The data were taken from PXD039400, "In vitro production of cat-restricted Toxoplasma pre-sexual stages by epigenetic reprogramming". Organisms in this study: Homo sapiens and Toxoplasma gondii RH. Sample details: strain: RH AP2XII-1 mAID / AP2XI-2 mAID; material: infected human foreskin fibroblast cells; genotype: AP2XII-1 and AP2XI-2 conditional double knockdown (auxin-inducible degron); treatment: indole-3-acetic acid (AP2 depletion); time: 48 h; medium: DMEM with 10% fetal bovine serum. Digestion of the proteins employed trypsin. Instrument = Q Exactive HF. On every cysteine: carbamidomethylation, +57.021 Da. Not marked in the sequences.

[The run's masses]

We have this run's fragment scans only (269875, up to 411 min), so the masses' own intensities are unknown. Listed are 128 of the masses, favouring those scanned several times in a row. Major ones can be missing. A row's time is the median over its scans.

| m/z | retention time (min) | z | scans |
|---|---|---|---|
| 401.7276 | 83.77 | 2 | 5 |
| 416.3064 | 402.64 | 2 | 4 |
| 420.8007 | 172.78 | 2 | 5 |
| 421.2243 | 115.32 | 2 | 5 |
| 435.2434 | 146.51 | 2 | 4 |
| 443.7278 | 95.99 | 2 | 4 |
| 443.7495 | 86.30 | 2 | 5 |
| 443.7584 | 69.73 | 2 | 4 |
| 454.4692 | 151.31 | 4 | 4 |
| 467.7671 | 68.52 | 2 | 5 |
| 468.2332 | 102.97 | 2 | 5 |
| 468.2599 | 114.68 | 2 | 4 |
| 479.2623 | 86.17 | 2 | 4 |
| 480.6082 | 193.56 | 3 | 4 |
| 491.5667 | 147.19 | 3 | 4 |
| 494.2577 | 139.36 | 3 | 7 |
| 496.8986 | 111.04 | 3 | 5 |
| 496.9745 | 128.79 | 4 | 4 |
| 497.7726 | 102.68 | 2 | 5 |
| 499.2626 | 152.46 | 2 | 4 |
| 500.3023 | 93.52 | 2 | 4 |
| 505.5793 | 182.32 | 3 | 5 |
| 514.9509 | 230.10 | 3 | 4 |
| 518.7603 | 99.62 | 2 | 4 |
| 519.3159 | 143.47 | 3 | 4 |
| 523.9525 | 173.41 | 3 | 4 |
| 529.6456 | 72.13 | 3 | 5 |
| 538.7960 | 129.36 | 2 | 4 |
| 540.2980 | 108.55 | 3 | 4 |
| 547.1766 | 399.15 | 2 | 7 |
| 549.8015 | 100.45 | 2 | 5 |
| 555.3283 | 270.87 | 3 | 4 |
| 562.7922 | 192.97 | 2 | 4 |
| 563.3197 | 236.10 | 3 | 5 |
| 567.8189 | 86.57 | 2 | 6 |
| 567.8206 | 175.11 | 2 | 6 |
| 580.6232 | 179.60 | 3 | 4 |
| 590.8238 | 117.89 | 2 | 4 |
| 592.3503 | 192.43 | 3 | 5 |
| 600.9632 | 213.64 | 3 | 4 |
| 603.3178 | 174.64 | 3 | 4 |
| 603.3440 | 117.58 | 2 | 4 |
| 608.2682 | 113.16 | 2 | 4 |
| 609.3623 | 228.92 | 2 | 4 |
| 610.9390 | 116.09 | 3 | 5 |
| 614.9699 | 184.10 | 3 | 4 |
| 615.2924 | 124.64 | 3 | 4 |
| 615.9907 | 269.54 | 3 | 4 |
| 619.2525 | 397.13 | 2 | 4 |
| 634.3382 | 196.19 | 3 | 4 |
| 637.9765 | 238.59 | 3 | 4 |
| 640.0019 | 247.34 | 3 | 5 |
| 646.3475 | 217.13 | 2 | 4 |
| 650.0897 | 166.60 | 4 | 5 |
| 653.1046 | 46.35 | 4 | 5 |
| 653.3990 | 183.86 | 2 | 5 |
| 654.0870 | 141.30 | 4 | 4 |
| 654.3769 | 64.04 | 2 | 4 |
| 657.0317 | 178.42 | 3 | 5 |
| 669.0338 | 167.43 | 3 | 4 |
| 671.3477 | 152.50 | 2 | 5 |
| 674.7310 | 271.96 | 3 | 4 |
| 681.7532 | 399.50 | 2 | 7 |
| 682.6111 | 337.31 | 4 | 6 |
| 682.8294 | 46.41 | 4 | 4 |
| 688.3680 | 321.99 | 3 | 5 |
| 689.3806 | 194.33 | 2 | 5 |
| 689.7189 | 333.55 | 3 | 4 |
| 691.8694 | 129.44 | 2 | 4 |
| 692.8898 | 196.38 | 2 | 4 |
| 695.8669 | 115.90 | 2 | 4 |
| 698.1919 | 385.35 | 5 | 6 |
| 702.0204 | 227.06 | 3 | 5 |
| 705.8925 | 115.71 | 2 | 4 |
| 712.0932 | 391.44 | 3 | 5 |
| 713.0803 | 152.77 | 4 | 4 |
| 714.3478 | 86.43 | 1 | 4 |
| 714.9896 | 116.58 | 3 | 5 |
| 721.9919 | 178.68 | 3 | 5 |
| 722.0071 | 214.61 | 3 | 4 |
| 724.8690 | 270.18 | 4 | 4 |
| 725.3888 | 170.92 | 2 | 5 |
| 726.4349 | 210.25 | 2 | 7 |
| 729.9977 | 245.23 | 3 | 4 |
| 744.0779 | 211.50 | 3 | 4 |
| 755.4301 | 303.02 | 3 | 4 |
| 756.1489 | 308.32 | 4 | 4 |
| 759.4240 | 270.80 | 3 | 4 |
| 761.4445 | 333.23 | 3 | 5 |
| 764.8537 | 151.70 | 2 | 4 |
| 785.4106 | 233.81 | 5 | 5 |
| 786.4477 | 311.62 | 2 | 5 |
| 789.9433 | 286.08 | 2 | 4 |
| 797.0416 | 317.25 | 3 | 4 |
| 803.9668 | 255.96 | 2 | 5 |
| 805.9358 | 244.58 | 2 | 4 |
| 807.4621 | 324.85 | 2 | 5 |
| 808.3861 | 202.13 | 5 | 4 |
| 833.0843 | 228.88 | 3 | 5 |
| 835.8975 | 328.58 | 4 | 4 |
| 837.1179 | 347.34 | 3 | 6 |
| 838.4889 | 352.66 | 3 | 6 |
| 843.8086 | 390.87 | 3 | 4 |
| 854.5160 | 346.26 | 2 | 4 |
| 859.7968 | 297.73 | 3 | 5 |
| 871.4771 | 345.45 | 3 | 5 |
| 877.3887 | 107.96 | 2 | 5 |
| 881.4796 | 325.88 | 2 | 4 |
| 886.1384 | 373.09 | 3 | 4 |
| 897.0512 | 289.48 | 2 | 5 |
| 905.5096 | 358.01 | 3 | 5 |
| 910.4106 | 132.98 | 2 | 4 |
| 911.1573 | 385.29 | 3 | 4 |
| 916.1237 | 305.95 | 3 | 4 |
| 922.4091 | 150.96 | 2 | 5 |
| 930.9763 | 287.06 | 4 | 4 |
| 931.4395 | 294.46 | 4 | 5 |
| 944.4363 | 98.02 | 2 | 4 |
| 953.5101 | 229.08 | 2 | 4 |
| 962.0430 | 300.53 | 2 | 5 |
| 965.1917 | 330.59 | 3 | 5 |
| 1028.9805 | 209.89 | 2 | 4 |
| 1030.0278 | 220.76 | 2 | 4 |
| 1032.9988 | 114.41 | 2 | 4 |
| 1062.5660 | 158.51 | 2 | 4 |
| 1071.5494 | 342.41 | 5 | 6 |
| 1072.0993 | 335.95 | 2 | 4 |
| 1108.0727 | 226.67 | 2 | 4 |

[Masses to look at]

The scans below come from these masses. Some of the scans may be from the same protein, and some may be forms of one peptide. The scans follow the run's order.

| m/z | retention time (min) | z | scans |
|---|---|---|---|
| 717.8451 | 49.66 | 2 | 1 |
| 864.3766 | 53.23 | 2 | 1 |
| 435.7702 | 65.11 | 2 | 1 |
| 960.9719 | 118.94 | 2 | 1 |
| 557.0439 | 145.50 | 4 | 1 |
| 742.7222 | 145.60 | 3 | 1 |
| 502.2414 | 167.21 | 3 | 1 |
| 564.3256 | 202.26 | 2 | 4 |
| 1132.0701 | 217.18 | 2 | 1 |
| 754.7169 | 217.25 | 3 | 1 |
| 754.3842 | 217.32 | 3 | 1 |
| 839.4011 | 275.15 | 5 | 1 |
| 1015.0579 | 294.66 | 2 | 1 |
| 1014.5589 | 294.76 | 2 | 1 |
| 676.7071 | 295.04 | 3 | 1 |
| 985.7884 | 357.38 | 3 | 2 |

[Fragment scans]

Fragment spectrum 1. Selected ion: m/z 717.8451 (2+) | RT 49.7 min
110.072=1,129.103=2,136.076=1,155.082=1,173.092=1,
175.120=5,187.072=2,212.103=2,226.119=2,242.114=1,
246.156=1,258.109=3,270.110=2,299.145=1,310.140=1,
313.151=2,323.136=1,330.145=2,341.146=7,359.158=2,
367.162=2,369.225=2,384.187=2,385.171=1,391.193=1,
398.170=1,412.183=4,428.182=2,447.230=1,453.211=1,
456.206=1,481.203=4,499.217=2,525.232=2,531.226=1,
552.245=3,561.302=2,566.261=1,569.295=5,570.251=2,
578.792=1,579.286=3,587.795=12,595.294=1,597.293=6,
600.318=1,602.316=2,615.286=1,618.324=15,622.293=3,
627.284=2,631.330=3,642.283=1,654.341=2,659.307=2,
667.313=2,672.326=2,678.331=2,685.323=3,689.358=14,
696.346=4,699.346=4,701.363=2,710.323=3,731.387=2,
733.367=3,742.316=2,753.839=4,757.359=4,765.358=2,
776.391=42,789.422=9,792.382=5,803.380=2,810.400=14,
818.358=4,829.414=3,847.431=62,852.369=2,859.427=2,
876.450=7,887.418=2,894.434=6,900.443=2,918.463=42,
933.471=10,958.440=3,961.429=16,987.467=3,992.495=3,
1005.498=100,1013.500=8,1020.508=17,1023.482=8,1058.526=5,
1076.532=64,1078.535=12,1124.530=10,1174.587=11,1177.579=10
Top candidate: ADATASAASAGGLTDR - confident
Explained peaks: 1005.498 = y11, 1076.532 = y12, 847.431 = y9, 918.463 = y10, 776.391 = y8, 618.324 = y6, 689.358 = y7, 1177.579 = y13, 341.146 = b4-H2O, 1058.526 = y12-H2O, 175.120 = y1, 412.183 = b5-H2O, 829.414 = y9-H2O, 258.109 = b3, 900.443 = y10-H2O, 499.217 = b6-H2O, 561.302 = y5, 672.326 = y7-NH3, 359.158 = b4, 570.251 = b7-H2O, 659.307 = b8, 187.072 = b2, 173.092 = int(AT), 155.082 = int(AT-H2O), 391.193 = y3, 600.318 = y6-H2O

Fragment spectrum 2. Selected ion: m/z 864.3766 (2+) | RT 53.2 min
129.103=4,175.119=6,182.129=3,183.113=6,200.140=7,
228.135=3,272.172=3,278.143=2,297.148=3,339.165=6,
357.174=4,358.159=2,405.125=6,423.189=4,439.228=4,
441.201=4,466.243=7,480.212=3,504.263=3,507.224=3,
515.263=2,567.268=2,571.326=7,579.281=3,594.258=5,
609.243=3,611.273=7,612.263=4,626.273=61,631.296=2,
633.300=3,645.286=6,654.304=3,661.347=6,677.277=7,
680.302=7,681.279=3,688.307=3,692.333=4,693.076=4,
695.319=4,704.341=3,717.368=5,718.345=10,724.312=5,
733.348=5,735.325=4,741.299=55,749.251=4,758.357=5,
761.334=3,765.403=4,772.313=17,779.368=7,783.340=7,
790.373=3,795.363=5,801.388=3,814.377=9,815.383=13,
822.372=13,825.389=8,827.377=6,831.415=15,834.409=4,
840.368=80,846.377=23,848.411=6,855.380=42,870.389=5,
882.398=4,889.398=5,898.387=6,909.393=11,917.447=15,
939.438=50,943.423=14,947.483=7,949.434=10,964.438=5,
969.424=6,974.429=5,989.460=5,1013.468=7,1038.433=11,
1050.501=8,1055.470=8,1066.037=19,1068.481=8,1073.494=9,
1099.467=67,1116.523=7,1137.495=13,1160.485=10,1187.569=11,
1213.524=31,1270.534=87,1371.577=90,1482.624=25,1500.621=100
Top candidate: QVETGNCVVDCGAYR - confident
Explained peaks: 1500.621 = y13, 1371.577 = y12, 1270.534 = y11, 840.368 = y7, 1099.467 = y9, 626.273 = y5, 741.299 = y6, 939.438 = y8, 855.380 = prec-H2O^2, 1482.624 = y13-H2O, 611.273 = b6-H2O, 200.140 = a2, 466.243 = y4, 339.165 = b3-H2O, 175.119 = y1, 357.174 = b3, 441.201 = b4-NH3, 612.263 = b6-NH3, 228.135 = b2, 609.243 = y5-NH3

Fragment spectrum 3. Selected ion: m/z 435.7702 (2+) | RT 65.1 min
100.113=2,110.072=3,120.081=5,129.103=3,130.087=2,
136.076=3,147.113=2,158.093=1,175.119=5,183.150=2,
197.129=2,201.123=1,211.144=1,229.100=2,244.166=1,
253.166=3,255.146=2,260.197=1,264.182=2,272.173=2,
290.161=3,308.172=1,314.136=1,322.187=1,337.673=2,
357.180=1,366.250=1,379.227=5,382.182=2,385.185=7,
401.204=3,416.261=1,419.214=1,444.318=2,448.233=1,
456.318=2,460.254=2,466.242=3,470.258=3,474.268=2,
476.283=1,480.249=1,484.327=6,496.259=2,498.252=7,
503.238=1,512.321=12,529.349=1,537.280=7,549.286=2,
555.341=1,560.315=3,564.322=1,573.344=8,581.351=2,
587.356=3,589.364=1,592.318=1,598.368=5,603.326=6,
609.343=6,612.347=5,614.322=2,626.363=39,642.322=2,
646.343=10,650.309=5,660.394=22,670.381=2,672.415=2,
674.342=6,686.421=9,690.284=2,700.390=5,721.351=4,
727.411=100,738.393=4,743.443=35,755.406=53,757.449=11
Top candidate: LPSEALIK - fairly confident
Explained peaks: 660.394 = y6, 757.449 = y7, 498.252 = b5, 379.227 = y7^2, 470.258 = a5, 129.103 = y1-H2O, 147.113 = y1, 183.150 = a2, 444.318 = y4, 130.087 = y1-NH3, 260.197 = y2, 211.144 = b2, 480.249 = b5-H2O, 322.187 = y6-NH3^2

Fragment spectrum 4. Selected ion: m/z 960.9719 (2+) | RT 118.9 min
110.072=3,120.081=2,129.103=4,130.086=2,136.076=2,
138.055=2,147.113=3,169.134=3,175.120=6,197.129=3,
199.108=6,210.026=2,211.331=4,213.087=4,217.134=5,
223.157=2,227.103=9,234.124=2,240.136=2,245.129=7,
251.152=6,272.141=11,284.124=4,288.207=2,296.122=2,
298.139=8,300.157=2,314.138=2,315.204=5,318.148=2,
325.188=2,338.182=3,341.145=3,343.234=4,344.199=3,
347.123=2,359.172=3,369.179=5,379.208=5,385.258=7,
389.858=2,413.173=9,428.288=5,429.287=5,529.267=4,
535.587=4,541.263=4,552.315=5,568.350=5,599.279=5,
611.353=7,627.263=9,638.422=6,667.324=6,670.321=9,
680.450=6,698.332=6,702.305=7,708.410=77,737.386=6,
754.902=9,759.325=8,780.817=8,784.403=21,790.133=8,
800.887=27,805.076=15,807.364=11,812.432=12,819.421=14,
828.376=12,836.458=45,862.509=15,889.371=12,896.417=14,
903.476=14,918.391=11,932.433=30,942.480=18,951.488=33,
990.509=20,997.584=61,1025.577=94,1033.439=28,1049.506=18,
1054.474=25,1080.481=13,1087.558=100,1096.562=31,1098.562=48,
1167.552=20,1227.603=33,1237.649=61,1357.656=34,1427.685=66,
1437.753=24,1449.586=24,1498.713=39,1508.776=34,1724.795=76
Top candidate: unknown

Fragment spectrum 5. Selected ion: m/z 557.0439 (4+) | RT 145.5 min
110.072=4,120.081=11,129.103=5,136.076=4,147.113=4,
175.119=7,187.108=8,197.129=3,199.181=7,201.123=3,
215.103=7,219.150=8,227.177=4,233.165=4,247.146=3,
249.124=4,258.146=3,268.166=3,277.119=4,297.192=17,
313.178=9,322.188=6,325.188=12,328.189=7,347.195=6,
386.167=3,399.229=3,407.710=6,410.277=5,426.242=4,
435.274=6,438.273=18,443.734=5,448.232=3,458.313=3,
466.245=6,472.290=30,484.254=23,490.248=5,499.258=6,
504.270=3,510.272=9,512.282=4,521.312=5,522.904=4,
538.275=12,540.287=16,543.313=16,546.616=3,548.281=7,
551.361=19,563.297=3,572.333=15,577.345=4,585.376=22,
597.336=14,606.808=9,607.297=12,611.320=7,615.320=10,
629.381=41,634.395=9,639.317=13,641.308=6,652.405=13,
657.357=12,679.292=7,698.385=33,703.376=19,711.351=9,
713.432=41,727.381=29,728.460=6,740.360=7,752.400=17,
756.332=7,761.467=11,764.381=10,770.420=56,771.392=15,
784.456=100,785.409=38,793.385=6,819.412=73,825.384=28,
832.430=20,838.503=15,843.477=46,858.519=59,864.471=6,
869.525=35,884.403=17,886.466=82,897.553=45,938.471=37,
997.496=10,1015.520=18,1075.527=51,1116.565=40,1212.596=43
Top candidate: VFIIDPSGAIHHINNSTYAR - confident
Explained peaks: 819.412 = y15^2, 1075.527 = y9, 1212.596 = y10, 938.471 = y8, 727.381 = y13^2, 825.384 = y7, 538.275 = y9^2, 120.081 = imm(F), 711.351 = y6, 510.272 = y4, 606.808 = y10^2, 219.150 = a2, 175.119 = y1, 466.245 = y12^3, 322.188 = int(AIH), 136.076 = imm(Y), 110.072 = imm(H), 563.297 = int(PSGAIH), 546.616 = y15^3, 247.146 = b2
Another precursor seems to contribute: DVLAQLPSLR, 2+, precursor 556.33. Ions: 215.103 = b2, 328.189 = b3, 399.229 = b4, 472.290 = y4, 585.376 = y5, 713.432 = y6, 897.553 = y8

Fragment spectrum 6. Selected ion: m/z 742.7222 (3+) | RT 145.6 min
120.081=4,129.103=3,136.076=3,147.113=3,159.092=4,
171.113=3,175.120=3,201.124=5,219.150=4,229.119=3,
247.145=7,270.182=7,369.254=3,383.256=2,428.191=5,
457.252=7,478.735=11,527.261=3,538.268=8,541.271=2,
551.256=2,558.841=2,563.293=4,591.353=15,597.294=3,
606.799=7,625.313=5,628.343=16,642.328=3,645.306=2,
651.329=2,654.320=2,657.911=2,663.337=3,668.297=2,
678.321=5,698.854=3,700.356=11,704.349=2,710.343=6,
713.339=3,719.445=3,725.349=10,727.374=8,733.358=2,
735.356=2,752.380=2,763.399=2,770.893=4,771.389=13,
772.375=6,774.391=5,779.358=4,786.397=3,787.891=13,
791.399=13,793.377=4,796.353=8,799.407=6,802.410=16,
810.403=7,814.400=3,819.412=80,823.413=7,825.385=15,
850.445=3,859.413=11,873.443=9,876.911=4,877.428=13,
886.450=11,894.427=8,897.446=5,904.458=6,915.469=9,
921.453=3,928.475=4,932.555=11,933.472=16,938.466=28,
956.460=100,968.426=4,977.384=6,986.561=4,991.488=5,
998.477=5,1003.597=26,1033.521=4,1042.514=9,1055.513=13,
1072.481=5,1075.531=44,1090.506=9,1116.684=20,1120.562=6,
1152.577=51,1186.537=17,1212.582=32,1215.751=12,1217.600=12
Top candidate: VFIIDPSGAIHHINNSTYAR with an M+1 precursor - confident
Explained peaks: 819.412 = y15^2, 1075.531 = y9, 1212.582 = y10, 938.466 = y8, 933.472 = y17^2, 825.385 = y7, 771.389 = y14^2 isotope, 538.268 = y9^2, 727.374 = y13^2, 606.799 = y10^2, 810.403 = y15-H2O^2, 247.145 = b2, 219.150 = a2, 120.081 = imm(F), 770.893 = y14^2, 876.911 = y16^2, 563.293 = int(PSGAIH), 597.294 = y5, 921.453 = y8-NH3, 663.337 = y11^2, 175.120 = y1, 136.076 = imm(Y), 698.854 = y12^2

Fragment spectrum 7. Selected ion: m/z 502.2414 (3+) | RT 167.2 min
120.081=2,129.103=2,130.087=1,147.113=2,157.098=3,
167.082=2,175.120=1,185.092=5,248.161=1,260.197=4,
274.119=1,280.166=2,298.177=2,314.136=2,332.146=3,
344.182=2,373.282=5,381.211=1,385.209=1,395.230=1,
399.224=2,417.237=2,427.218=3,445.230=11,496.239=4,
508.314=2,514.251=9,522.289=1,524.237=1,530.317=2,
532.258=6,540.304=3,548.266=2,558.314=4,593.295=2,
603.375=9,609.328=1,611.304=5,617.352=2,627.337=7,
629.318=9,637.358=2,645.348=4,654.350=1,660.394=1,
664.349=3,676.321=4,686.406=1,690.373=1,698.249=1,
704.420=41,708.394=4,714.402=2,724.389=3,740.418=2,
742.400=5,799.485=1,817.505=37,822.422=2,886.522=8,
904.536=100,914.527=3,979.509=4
Top candidate: DWSHDGVAELFTK - fairly confident
Explained peaks: 708.394 = y6, 979.509 = y9, 496.239 = prec-H2O^3, 508.314 = y4, 147.113 = y1, 593.295 = y11-H2O^2, 129.103 = y1-H2O, 637.358 = y5, 120.081 = imm(F), 698.249 = b6, 248.161 = y2, 130.087 = y1-NH3, 274.119 = a2, 395.230 = y3

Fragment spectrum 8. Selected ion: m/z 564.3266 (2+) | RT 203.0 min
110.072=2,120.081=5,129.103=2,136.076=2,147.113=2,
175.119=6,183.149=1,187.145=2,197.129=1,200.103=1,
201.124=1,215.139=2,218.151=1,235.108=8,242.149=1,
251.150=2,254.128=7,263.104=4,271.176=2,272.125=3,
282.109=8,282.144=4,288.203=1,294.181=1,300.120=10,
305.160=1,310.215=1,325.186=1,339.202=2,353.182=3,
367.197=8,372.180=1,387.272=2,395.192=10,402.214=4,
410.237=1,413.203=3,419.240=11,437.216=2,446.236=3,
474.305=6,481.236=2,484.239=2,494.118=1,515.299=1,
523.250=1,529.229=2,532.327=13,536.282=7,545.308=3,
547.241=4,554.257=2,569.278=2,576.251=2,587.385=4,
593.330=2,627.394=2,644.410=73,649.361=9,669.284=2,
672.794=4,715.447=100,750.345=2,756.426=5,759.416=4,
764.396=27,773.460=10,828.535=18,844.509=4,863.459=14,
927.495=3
Top candidate: VPEASKEVIR - doubtful / VPESAKEVIR - doubtful / KSHRSMLIR - doubtful
Explained peaks (top candidate): 644.410 = y5, 175.119 = y1, 484.239 = b5, 271.176 = y2-NH3, 387.272 = y3, 197.129 = b2, 288.203 = y2

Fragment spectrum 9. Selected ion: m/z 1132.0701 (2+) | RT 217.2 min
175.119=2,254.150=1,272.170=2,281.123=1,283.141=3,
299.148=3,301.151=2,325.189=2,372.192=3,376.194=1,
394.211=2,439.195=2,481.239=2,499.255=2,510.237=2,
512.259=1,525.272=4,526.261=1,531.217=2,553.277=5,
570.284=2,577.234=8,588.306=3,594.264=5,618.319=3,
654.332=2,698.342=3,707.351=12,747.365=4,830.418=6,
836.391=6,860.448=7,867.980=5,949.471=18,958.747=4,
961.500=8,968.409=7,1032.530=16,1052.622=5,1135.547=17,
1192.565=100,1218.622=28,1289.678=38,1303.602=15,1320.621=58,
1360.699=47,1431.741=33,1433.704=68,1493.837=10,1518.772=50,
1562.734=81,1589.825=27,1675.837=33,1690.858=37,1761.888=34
Top candidate: NSVAQATASAAASVATIEEASGVR with an M+2 precursor - fairly confident / NSVAQ(+0.98)ATASAAASVATIEEASGVR with an M+1 precursor - doubtful
A deamidated peptide is hard to tell from a heavier isotope of the unmodified one.
Explained peaks (top candidate): 1518.772 = y16, 1360.699 = y14, 1289.678 = y13, 1690.858 = y18, 1761.888 = y19, 1431.741 = y15, 1218.622 = y12, 1589.825 = y17, 1032.530 = y10, 961.500 = y9, 860.448 = y8, 553.277 = b6-H2O, 747.365 = y7, 372.192 = b4, 618.319 = y6, 283.141 = b3-H2O, 301.151 = b3, 175.119 = y1

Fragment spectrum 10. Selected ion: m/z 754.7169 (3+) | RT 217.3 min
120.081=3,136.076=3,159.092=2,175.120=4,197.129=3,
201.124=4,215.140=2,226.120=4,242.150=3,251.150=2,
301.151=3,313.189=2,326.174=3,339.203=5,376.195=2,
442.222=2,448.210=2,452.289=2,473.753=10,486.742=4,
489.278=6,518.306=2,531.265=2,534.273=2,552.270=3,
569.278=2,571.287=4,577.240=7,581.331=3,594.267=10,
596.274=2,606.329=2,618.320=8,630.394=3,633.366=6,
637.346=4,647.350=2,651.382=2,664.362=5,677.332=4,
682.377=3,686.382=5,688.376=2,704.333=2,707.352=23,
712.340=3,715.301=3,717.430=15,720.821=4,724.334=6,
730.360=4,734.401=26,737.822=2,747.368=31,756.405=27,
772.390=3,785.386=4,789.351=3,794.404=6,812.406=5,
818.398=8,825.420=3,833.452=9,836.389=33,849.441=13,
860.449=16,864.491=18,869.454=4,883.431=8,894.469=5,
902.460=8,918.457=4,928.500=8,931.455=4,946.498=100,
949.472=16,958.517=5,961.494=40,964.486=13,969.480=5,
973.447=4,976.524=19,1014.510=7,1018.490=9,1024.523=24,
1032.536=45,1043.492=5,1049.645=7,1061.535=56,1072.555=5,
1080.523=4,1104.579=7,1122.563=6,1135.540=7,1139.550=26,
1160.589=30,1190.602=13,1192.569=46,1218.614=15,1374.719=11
Top candidate: NSVAQATASAAASVATIEEASGVR with an M+1 precursor - fairly confident
Explained peaks: 1032.536 = y10, 961.494 = y9, 747.368 = y7, 860.449 = y8, 1218.614 = y12, 883.431 = b10-H2O, 618.320 = y6, 1014.510 = y10-H2O, 489.278 = y5, 571.287 = b6, 175.120 = y1, 301.151 = b3

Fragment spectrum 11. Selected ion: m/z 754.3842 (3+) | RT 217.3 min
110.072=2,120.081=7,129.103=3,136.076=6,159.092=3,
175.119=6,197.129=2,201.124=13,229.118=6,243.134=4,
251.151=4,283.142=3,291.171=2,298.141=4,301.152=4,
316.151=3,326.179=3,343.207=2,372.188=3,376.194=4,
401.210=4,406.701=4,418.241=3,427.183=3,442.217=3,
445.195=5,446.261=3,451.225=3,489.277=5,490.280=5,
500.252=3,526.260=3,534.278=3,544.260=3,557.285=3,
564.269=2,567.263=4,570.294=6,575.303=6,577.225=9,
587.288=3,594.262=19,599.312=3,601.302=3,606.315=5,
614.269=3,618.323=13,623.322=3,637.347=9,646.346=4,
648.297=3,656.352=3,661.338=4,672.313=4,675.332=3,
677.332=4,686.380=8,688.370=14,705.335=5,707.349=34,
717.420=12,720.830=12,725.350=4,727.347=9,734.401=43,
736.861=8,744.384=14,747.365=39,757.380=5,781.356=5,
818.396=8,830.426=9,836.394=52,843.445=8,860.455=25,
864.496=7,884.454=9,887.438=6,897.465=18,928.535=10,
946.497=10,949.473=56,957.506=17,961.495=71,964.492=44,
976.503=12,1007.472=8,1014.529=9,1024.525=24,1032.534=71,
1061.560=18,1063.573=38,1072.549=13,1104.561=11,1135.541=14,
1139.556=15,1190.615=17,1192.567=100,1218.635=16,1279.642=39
Top candidate: NSVAQATASAAASVATIEEASGVR - confident
Explained peaks: 961.495 = y9, 1032.534 = y10, 747.365 = y7, 860.455 = y8, 1218.635 = y12, 618.323 = y6, 1014.529 = y10-H2O, 175.119 = y1, 489.277 = y5, 301.152 = b3, 725.350 = b8-H2O, 401.210 = y4-NH3, 601.302 = y6-NH3, 283.142 = b3-H2O, 418.241 = y4, 372.188 = b4, 500.252 = b5

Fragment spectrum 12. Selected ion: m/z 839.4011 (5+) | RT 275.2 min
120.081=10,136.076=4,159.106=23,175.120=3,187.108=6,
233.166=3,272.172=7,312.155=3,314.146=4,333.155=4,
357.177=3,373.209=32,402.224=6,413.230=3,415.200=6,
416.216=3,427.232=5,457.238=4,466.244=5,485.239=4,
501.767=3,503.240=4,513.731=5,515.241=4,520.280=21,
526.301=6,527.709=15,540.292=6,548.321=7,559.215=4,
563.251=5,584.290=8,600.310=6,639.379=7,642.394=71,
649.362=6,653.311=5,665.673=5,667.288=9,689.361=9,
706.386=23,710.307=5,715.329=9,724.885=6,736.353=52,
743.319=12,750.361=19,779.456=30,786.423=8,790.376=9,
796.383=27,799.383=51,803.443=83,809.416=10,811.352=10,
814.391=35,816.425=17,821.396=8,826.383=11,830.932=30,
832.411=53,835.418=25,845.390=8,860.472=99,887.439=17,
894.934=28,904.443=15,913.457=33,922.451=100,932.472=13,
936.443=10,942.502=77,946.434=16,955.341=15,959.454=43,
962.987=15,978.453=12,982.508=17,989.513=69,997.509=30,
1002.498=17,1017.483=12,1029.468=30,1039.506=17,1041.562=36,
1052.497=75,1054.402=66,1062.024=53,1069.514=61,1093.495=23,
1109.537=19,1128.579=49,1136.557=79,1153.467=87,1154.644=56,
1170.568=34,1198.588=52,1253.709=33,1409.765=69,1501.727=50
Top candidate: VSEEQHDNDVFNANVVSWEAFDHNPALWYHPSLVAR - fairly confident
Explained peaks: 1153.467 = b10, 942.502 = y8, 642.394 = y6, 1409.765 = y12, 1054.402 = b9, 1062.024 = y18^2, 832.411 = y21^3, 1198.588 = y20^2, 799.383 = y20^3, 1128.579 = y9, 997.509 = y17^2, 779.456 = y7, 830.932 = y14^2, 527.709 = b9^2, 743.319 = b13^2, 120.081 = imm(F), 187.108 = b2, 710.307 = b6, 333.155 = int(FNA), 136.076 = imm(Y), 175.120 = y1
Another precursor seems to contribute: ALLDFEDKDGDKVVAGDEWLFEGPGTYIPR, 4+, precursor 838.92. Ions: 272.172 = y2, 548.321 = y4, 649.362 = y5, 706.386 = y6, 803.443 = y7, 932.472 = b8

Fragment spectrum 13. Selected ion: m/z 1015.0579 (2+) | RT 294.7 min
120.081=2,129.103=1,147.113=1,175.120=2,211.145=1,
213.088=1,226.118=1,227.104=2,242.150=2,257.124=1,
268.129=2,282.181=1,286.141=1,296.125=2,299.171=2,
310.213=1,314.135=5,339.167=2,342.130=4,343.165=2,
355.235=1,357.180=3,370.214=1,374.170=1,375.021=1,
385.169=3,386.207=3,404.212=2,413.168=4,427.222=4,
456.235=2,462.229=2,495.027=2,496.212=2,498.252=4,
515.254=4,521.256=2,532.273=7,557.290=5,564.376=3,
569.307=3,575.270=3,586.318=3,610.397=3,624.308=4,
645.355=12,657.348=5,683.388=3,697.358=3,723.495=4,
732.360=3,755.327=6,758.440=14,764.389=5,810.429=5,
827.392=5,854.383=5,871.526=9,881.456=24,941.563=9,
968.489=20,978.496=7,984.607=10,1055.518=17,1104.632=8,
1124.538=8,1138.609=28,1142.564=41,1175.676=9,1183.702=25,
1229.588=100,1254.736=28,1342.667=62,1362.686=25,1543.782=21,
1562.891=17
Top candidate: EAFPSELAAQLLLLQQEK with an M+1 precursor - confident
Explained peaks: 1254.736 = y11, 1183.702 = y10, 758.440 = y6, 645.355 = y5, 984.607 = y8, 871.526 = y7, 532.273 = y4, 827.392 = b8-H2O, 386.207 = y3-H2O, 120.081 = imm(F), 404.212 = y3, 147.113 = y1, 129.103 = y1-H2O

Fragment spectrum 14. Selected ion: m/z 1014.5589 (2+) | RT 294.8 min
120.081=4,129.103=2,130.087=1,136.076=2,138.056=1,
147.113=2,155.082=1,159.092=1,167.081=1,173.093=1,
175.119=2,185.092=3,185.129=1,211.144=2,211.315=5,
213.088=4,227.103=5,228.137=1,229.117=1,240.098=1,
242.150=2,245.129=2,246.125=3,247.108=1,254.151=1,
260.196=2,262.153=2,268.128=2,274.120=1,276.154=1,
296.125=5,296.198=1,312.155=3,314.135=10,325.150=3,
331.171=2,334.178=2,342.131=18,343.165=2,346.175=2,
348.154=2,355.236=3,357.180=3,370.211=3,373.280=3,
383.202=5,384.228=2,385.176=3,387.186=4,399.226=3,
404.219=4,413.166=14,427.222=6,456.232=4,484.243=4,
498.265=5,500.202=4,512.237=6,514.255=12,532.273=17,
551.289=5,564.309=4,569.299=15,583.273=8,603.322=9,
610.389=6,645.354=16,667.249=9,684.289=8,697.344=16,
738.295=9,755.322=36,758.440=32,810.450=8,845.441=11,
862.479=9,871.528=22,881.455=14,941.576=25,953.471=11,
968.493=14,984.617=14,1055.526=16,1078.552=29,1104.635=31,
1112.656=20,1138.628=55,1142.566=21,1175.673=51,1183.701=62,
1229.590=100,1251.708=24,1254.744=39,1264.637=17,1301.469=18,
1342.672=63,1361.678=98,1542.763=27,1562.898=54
Top candidate: EAFPSELAAQLLLLQQEK - confident
Explained peaks: 1183.701 = y10, 1254.744 = y11, 758.440 = y6, 871.528 = y7, 1112.656 = y9, 532.273 = y4, 645.354 = y5, 984.617 = y8, 514.255 = y4-H2O, 314.135 = int(PSE), 427.222 = int(PSEL), 296.125 = int(PSE-H2O), 120.081 = imm(F), 387.186 = y3-NH3, 404.219 = y3, 370.211 = int(LQQ), 355.236 = int(QLL), 348.154 = b3, 147.113 = y1, 129.103 = y1-H2O, 173.093 = a2, 130.087 = y1-NH3, 276.154 = y2

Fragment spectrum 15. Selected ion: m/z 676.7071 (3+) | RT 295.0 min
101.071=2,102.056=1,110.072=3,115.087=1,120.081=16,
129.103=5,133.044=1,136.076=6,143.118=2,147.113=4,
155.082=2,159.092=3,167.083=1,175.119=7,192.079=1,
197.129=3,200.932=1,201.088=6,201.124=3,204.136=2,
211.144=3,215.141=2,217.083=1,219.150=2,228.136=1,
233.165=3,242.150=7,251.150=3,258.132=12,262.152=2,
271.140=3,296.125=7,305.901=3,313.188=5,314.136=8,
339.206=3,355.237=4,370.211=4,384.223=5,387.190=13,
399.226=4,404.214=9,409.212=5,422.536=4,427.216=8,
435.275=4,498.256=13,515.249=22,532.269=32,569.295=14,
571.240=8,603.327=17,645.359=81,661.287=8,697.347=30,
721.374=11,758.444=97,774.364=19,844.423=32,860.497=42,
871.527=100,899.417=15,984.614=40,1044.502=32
The same neutral mass as scan 14, in a different charge state and at about the same time. Recurring here: that scan's y1, y3, y4, y5, y6, y7 and y8.
Top candidate: EAFPSELAAQLLLLQQEK - confident
Explained peaks: 871.527 = y7, 758.444 = y6, 645.359 = y5, 984.614 = y8, 532.269 = y4, 1044.502 = b10, 515.249 = y4-NH3, 774.364 = b7, 120.081 = imm(F), 569.295 = int(PSELAA), 498.256 = int(PSELA), 387.190 = y3-NH3, 404.214 = y3, 314.136 = int(PSE), 661.287 = b6, 296.125 = int(PSE-H2O), 242.150 = int(QL), 201.088 = b2, 384.223 = int(LAAQ), 129.103 = y1-H2O, 313.188 = int(AQL), 370.211 = int(LQQ), 147.113 = y1, 355.237 = int(QLL), 271.140 = int(AAQ), 101.071 = imm(Q), 217.083 = int(SE), 102.056 = a1

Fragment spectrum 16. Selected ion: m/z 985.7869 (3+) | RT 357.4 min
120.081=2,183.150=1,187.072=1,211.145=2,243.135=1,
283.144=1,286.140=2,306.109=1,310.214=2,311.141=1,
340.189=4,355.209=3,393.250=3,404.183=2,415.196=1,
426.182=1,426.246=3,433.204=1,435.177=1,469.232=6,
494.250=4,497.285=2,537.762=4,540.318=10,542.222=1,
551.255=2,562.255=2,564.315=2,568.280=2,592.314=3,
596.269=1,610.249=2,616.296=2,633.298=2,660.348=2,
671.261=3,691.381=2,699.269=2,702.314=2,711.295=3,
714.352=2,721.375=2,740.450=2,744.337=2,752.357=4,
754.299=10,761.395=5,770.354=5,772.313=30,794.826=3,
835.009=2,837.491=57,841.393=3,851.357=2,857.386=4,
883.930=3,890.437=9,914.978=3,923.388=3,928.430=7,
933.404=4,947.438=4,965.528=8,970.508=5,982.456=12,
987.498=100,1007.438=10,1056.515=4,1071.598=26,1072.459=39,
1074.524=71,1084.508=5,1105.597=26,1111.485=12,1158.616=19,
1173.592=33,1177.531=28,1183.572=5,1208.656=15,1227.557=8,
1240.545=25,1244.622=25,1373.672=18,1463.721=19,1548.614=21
Top candidate: no confident match
Seems to contain ions of: EGVFYGQCSELCGALHGFMPIVIEAVSPETYAAHAK, 4+, precursor 985.47. Ions: 187.072 = b2, 286.140 = b3, 355.209 = y3, 426.246 = y4, 497.285 = y5, 596.269 = b5, 660.348 = y6, 761.395 = y7, 890.437 = y8, 1074.524 = y10, 1173.592 = y11, 1244.622 = y12, 1373.672 = y13

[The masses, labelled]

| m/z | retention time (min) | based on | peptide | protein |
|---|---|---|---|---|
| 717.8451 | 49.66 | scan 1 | ADATASAASAGGLTDR | protein-serine/threonine phosphatase (A0A125YZL9) |
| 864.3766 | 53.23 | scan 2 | QVETGNCVVDCGAYR | protein-serine/threonine phosphatase (A0A125YZL9) |
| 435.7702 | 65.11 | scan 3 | LPSEALIK | phosphatidate phosphatase (A0A0F7V1Z0) |
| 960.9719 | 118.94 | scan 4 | not assigned | - |
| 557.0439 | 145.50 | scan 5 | VFIIDPSGAIHHINNSTYAR | phosphatidate phosphatase (A0A0F7V1Z0) |
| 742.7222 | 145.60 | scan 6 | VFIIDPSGAIHHINNSTYAR with an M+1 precursor | phosphatidate phosphatase (A0A0F7V1Z0) |
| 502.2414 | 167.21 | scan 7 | DWSHDGVAELFTK | phosphatidate phosphatase (A0A0F7V1Z0) |
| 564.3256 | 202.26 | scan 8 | VPEASKEVIR (only a guess) | TTN, if the peptide is right |
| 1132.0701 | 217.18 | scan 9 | NSVAQATASAAASVATIEEASGVR with an M+2 precursor | a variant or close relative of phosphatidate phosphatase (A0A0F7V1Z0) |
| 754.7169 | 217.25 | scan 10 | NSVAQATASAAASVATIEEASGVR with an M+1 precursor | a variant or close relative of phosphatidate phosphatase (A0A0F7V1Z0) |
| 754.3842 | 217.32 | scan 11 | NSVAQATASAAASVATIEEASGVR | a variant or close relative of phosphatidate phosphatase (A0A0F7V1Z0) |
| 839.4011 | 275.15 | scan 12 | VSEEQHDNDVFNANVVSWEAFDHNPALWYHPSLVAR | phosphatidate phosphatase (A0A0F7V1Z0) |
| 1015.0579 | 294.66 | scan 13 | EAFPSELAAQLLLLQQEK with an M+1 precursor | protein-serine/threonine phosphatase (A0A125YZL9) |
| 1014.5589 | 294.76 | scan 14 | EAFPSELAAQLLLLQQEK | protein-serine/threonine phosphatase (A0A125YZL9) |
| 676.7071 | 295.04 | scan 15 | EAFPSELAAQLLLLQQEK | protein-serine/threonine phosphatase (A0A125YZL9) |
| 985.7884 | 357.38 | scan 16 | not assigned | - |

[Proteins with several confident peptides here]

- Scans 1, 2, 13, 14 and 15: 3 peptides of protein-serine/threonine phosphatase (BN1205_094840, A0A125YZL9, Toxoplasma gondii). These scans cover residues 25-39, 97-114 and 127-142 of its 344 residues.
- Scans 3, 5, 6, 7, 9, 10, 11 and 12: 5 peptides of phosphatidate phosphatase (BN1205_024900, A0A0F7V1Z0, Toxoplasma gondii) or of its close relatives.